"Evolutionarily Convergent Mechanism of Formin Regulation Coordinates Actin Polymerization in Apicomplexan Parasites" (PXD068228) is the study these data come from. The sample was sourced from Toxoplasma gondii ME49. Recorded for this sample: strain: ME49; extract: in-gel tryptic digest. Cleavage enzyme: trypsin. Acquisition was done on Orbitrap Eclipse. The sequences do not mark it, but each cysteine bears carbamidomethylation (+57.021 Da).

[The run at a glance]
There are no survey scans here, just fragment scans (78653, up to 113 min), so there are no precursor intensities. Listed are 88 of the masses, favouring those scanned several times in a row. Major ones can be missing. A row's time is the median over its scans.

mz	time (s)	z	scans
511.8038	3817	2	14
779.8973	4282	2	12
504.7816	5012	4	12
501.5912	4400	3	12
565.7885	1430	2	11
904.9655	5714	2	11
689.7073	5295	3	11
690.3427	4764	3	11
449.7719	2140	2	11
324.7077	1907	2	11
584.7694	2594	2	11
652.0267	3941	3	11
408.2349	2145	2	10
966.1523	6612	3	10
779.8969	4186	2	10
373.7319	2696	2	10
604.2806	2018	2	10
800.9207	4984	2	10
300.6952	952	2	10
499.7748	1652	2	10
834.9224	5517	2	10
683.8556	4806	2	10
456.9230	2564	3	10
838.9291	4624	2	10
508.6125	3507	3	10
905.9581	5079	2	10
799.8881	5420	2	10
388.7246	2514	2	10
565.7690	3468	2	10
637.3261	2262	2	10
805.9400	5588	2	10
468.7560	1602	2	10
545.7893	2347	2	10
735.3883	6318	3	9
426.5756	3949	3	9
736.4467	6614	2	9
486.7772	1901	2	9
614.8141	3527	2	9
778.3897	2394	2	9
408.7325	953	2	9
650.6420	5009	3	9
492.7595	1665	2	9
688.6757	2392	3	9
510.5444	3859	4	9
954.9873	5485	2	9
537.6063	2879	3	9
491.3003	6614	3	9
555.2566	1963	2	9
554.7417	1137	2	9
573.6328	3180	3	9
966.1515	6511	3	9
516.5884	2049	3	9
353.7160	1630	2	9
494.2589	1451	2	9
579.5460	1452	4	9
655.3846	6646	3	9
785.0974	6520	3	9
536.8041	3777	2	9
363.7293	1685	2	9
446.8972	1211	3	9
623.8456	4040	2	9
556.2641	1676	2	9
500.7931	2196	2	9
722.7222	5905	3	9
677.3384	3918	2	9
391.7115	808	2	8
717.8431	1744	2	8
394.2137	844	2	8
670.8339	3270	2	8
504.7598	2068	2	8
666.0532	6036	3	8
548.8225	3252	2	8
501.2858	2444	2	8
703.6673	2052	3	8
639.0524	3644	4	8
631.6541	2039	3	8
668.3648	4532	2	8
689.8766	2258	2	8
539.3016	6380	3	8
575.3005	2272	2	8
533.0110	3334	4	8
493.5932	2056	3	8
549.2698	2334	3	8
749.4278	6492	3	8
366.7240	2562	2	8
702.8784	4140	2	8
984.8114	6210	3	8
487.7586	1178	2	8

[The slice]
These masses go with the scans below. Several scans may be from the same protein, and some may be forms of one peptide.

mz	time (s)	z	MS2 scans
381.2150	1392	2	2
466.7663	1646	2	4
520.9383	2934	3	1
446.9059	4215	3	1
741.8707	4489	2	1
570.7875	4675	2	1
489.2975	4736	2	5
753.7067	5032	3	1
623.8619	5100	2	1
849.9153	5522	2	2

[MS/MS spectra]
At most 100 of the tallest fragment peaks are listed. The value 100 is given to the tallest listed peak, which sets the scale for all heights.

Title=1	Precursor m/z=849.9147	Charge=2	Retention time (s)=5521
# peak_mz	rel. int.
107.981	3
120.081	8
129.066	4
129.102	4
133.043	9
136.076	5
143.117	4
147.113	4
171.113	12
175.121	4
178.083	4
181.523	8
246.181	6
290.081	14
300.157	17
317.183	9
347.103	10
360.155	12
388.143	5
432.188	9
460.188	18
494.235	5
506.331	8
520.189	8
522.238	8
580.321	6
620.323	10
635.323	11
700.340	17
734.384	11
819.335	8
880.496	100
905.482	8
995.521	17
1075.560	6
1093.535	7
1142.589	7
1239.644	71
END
Rank 1: LGECPFDPGGYFIVK - almost certain
Protein: DNA-directed RNA polymerase subunit beta (POLR3B, S8GA09)
Peak annotations:
* 120.081 = immonium F
* 129.102 = y1-H2O
* 133.043 = immonium C(cam)
* 136.076 = immonium Y
* 143.117 = a2
* 147.113 = y1
* 171.113 = b2
* 246.181 = y2
* 290.081 = int(EC)
* 300.157 = b3
* 347.103 = int(GEC)
* 360.155 = int(PFD)
* 432.188 = a4
* 460.188 = b4
* 506.331 = y4
* 520.189 = int(CPFD)
* 522.238 = int(PGGYF)
* 620.323 = y11++
* 635.323 = int(PGGYFI)
* 700.340 = y12++
* 819.335 = b7
* 880.496 = y8
* 995.521 = y9
* 1142.589 = y10
* 1239.644 = y11

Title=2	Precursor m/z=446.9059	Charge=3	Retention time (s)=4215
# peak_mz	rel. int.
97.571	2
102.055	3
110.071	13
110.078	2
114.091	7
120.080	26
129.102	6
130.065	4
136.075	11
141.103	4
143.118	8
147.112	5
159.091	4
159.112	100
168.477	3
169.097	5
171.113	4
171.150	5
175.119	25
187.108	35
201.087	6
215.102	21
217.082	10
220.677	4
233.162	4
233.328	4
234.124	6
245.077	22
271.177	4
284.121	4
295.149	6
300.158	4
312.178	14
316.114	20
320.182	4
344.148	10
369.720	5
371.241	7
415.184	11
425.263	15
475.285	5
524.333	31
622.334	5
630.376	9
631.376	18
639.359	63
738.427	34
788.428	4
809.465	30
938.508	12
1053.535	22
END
Rank 1: SVVDEAVDVLHR - almost certain
Protein: DNA-directed RNA polymerase subunit beta (POLR3B, S8GA09)
Peak annotations:
* 102.055 = immonium E
* 110.071 = immonium H
* 143.118 = int(AV-CO)
* 159.112 = a2
* 169.097 = b2-H2O
* 171.113 = int(AV)
* 175.119 = y1
* 187.108 = b2
* 201.087 = int(EA)
* 215.102 = int(VD)
* 217.082 = int(DE-CO)
* 245.077 = int(DE)
* 295.149 = y2-NH3
* 300.158 = int(EAV)
* 312.178 = y2
* 316.114 = int(DEA)
* 320.182 = y5++
* 344.148 = int(VDE)
* 369.720 = y6++
* 415.184 = int(VDEA)
* 425.263 = y3
* 524.333 = y4
* 622.334 = y5-NH3
* 639.359 = y5
* 738.427 = y6
* 809.465 = y7
* 938.508 = y8
* 1053.535 = y9

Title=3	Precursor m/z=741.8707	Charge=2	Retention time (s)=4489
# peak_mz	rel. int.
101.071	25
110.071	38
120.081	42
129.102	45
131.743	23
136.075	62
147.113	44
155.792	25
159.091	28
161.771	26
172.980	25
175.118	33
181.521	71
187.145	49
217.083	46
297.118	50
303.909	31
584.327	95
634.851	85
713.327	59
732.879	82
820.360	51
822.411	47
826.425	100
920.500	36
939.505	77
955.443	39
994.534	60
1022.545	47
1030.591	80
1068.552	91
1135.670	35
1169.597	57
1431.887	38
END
Rank 1: QGQTELLNYFNR - almost certain
Protein: Syntaxin 5, putative (TGME49_226600, A0A125YTW0)
Peak annotations:
* 101.071 = a1
* 120.081 = immonium F
* 136.075 = immonium Y
* 175.118 = y1
* 297.118 = b3-NH3
* 713.327 = y5
* 732.879 = p-H2O++
* 826.425 = y6
* 939.505 = y7
* 1068.552 = y8
* 1169.597 = y9

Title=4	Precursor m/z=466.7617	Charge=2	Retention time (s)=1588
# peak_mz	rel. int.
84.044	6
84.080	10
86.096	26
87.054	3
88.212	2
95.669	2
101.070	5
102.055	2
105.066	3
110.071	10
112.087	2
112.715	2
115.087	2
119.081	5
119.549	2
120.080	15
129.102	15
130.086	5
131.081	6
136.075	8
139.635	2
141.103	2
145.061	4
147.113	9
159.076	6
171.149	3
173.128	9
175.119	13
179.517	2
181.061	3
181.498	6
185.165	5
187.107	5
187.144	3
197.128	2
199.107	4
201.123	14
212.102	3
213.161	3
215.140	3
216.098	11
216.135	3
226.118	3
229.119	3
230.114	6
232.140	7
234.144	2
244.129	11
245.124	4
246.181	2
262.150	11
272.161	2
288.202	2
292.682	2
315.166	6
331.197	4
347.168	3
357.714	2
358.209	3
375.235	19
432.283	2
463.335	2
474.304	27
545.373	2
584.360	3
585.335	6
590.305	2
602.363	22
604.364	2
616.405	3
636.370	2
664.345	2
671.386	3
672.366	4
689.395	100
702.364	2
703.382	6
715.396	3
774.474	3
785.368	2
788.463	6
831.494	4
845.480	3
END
Rank 1: SGVSQVLSR - almost certain
Protein: DNA-directed RNA polymerase subunit beta (POLR3B, S8GA09)
Peak annotations:
* 84.044 = immonium Q-NH3
* 86.096 = immonium L/I
* 101.070 = immonium Q
* 112.087 = immonium R-NH3
* 145.061 = b2
* 173.128 = int(LS-CO)
* 175.119 = y1
* 185.165 = int(VL-CO)
* 187.107 = int(VS)
* 201.123 = int(LS)
* 213.161 = int(VL)
* 216.098 = int(SQ)
* 216.135 = a3
* 226.118 = b3-H2O
* 244.129 = b3
* 245.124 = y2-NH3
* 262.150 = y2
* 292.682 = y5-H2O++
* 315.166 = int(VSQ)
* 358.209 = y3-NH3
* 375.235 = y3
* 474.304 = y4
* 585.335 = y5-NH3
* 602.363 = y5
* 672.366 = y6-NH3
* 689.395 = y6
* 788.463 = y7
* 845.480 = y8

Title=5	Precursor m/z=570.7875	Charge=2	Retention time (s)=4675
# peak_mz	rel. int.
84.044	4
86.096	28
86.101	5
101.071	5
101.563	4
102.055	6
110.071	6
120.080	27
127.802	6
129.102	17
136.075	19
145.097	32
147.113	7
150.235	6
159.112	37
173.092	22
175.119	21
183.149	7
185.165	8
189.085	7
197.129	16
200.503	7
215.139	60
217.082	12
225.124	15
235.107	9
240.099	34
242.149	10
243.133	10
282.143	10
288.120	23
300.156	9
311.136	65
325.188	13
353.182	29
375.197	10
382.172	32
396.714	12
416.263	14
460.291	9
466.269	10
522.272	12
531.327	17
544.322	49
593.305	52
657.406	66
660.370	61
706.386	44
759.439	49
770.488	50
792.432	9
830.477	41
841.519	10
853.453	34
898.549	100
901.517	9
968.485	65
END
Rank 1: TADFLAFAER - almost certain
Protein: Syntaxin 5, putative (TGME49_226600, A0A125YTW0)
Peak annotations:
* 84.044 = immonium E-H2O
* 86.096 = immonium L/I
* 102.055 = immonium E
* 120.080 = immonium F
* 145.097 = a2
* 173.092 = b2
* 175.119 = y1
* 288.120 = b3
* 375.197 = y3
* 522.272 = y4
* 593.305 = y5
* 706.386 = y6
* 853.453 = y7
* 968.485 = y8

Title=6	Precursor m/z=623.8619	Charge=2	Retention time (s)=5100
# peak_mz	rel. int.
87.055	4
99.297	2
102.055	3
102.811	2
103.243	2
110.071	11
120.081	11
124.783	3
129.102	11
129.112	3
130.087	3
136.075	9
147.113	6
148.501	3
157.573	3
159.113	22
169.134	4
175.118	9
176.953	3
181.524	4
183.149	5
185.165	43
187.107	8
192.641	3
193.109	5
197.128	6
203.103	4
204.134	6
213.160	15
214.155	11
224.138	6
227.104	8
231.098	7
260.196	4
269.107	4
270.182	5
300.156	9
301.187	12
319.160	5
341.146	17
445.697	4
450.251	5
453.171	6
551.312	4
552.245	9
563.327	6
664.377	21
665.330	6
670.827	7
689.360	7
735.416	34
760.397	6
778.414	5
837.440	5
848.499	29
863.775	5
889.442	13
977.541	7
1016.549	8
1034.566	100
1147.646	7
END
Rank 1: VIGELATIFQR - almost certain
Protein: Syntaxin 5, putative (TGME49_226600, A0A125YTW0)
Peak annotations:
* 102.055 = immonium E
* 120.081 = immonium F
* 129.112 = immonium R
* 175.118 = y1
* 185.165 = a2
* 213.160 = b2
* 270.182 = b3
* 300.156 = int(IGE)
* 450.251 = y3
* 563.327 = y4
* 664.377 = y5
* 735.416 = y6
* 848.499 = y7
* 977.541 = y8
* 1016.549 = y9-H2O
* 1034.566 = y9
* 1147.646 = y10

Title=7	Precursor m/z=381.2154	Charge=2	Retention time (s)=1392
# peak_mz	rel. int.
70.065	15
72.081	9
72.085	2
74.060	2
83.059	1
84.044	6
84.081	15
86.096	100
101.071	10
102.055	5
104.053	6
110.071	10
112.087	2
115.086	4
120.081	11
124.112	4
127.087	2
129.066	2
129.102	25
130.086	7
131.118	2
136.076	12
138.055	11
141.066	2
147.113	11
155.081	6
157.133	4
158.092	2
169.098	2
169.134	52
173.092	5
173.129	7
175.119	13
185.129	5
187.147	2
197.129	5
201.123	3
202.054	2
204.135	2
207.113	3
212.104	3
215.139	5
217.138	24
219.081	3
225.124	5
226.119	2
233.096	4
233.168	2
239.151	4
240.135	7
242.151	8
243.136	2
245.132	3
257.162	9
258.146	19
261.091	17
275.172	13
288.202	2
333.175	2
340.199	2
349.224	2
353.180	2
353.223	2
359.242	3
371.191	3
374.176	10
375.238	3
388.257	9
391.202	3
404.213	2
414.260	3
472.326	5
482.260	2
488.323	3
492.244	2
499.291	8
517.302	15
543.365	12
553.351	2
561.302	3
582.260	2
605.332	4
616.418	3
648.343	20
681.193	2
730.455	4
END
Rank 1: MELIAGK - almost certain
Protein: DNA-directed RNA polymerase subunit beta (POLR3B, S8GA09)
Peak annotations:
* 84.044 = immonium E-H2O
* 84.081 = immonium K-NH3
* 86.096 = immonium L/I
* 102.055 = immonium E
* 104.053 = immonium M
* 129.102 = y1-H2O
* 130.086 = y1-NH3
* 147.113 = y1
* 204.135 = y2
* 233.096 = a2
* 242.151 = int(IAG)
* 257.162 = y3-H2O
* 258.146 = y3-NH3
* 261.091 = b2
* 275.172 = y3
* 374.176 = b3
* 388.257 = y4

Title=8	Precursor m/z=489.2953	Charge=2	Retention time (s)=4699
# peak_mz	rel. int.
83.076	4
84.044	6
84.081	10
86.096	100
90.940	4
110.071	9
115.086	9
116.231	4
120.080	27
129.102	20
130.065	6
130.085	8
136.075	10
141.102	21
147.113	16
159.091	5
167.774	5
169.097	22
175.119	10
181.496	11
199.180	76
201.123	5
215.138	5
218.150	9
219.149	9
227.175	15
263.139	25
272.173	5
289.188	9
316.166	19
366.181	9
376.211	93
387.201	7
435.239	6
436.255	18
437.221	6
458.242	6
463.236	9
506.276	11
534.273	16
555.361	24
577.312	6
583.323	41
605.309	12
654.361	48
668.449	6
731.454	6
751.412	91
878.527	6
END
Rank 1: LLPAFFAAK - almost certain
Protein: DNA-directed RNA polymerase subunit beta (POLR3B, S8GA09)
Peak annotations:
* 84.081 = immonium K-NH3
* 86.096 = immonium L/I
* 120.080 = immonium F
* 129.102 = y1-H2O
* 130.085 = y1-NH3
* 141.102 = int(PA-CO)
* 147.113 = y1
* 169.097 = int(PA)
* 199.180 = a2
* 201.123 = y2-NH3
* 218.150 = y2
* 227.175 = b2
* 289.188 = y3
* 316.166 = int(PAF)
* 366.181 = int(AFF)
* 376.211 = y7++
* 436.255 = y4
* 437.221 = int(AFFA)
* 463.236 = int(PAFF)
* 534.273 = int(PAFFA)
* 583.323 = y5
* 605.309 = int(PAFFAA)
* 654.361 = y6
* 751.412 = y7

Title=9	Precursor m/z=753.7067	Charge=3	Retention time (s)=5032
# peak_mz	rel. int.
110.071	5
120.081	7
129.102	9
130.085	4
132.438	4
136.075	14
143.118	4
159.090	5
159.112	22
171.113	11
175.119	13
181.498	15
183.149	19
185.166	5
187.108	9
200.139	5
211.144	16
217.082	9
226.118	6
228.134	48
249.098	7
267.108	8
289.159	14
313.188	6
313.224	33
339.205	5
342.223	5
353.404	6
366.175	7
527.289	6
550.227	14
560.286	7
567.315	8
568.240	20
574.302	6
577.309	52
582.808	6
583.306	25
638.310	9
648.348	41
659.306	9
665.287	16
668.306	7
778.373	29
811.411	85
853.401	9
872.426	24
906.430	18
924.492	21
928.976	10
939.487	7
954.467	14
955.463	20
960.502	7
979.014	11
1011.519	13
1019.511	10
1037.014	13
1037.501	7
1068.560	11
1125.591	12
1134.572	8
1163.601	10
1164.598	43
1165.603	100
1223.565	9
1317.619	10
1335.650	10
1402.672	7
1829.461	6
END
Rank 1: EHVSDPLQLDNSLYAPSFAR - almost certain
Protein: DNA-directed RNA polymerase subunit beta (POLR3B, S8GA09)
Peak annotations:
* 110.071 = immonium H
* 120.081 = immonium F
* 136.075 = immonium Y
* 159.112 = int(VS-CO)
* 175.119 = y1
* 183.149 = int(PL-CO)
* 187.108 = int(VS)
* 211.144 = int(PL)
* 249.098 = b2-H2O
* 267.108 = b2
* 289.159 = y5++
* 339.205 = int(PLQ)
* 366.175 = b3
* 550.227 = b5-H2O
* 560.286 = y5-NH3
* 567.315 = int(PLQLD)
* 568.240 = b5
* 577.309 = y5
* 648.348 = y6
* 659.306 = b12-H2O++
* 665.287 = b6
* 668.306 = b12++
* 778.373 = b7
* 811.411 = y7
* 906.430 = b8
* 924.492 = y8
* 1011.519 = y9
* 1019.511 = b9
* 1223.565 = y11-NH3
* 1317.619 = b12-H2O
* 1335.650 = y12-H2O

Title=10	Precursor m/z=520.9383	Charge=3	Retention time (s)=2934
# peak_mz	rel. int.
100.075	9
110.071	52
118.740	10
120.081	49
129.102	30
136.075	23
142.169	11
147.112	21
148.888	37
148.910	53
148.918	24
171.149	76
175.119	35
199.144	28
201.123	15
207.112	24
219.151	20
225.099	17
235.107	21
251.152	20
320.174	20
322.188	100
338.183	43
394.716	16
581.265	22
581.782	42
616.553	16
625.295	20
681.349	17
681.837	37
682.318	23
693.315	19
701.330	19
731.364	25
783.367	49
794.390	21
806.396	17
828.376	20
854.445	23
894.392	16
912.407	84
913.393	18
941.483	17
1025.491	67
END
Rank 1: VVLSHIETTGSDFR - almost certain
Protein: DNA-directed RNA polymerase subunit beta (POLR3B, S8GA09)
Peak annotations:
* 110.071 = immonium H
* 120.081 = immonium F
* 171.149 = a2
* 175.119 = y1
* 199.144 = b2
* 201.123 = int(LS)
* 225.099 = int(SH)
* 251.152 = int(HI)
* 320.174 = int(LSH-H2O)
* 322.188 = y2
* 338.183 = int(LSH)
* 581.265 = y5
* 581.782 = y10++
* 625.295 = y11++
* 681.837 = y12++
* 682.318 = y6
* 731.364 = y13++
* 783.367 = y7
* 894.392 = y8-H2O
* 912.407 = y8
* 1025.491 = y9

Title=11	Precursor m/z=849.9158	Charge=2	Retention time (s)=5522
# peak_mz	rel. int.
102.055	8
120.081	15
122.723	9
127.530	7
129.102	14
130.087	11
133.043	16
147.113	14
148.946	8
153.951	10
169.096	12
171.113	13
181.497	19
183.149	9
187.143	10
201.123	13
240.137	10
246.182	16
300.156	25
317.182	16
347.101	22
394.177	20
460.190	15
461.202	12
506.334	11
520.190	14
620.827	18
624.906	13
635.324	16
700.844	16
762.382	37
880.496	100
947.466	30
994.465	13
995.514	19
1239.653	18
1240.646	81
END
The same precursor as scan 1 and at about the same time. The peaks in common include that scan's b3, b4, y1, y2, y4, y8, y9 and y11.
Rank 1: LGECPFDPGGYFIVK - almost certain
Protein: DNA-directed RNA polymerase subunit beta (POLR3B, S8GA09)
Peak annotations:
* 102.055 = immonium E
* 120.081 = immonium F
* 129.102 = y1-H2O
* 130.087 = y1-NH3
* 133.043 = immonium C(cam)
* 147.113 = y1
* 171.113 = b2
* 246.182 = y2
* 300.156 = b3
* 347.101 = int(GEC)
* 460.190 = b4
* 506.334 = y4
* 520.190 = int(CPFD)
* 635.324 = int(PGGYFI)
* 880.496 = y8
* 995.514 = y9
* 1239.653 = y11

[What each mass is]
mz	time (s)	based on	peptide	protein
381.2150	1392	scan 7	MELIAGK	POLR3B
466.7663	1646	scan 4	SGVSQVLSR	POLR3B
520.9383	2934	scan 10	VVLSHIETTGSDFR	POLR3B
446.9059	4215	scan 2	SVVDEAVDVLHR	POLR3B
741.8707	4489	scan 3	QGQTELLNYFNR	Syntaxin 5, putative (A0A125YTW0)
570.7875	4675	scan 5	TADFLAFAER	Syntaxin 5, putative (A0A125YTW0)
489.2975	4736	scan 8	LLPAFFAAK	POLR3B
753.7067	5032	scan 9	EHVSDPLQLDNSLYAPSFAR	POLR3B
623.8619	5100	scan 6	VIGELATIFQR	Syntaxin 5, putative (A0A125YTW0)
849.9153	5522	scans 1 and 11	LGECPFDPGGYFIVK	POLR3B

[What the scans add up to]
- Scans 1, 2, 4, 7, 8, 9, 10 and 11: 7 peptides of DNA-directed RNA polymerase subunit beta (POLR3B, S8GA09). These scans cover residues 176-184, 306-320, 478-503, 624-632, 1049-1068 and 1155-1161 of its 1342 residues.
- Scans 3, 5 and 6: 3 peptides of Syntaxin 5, putative (TGME49_226600, A0A125YTW0). These scans cover residues 6-15, 207-217 and 245-256 of its 283 residues.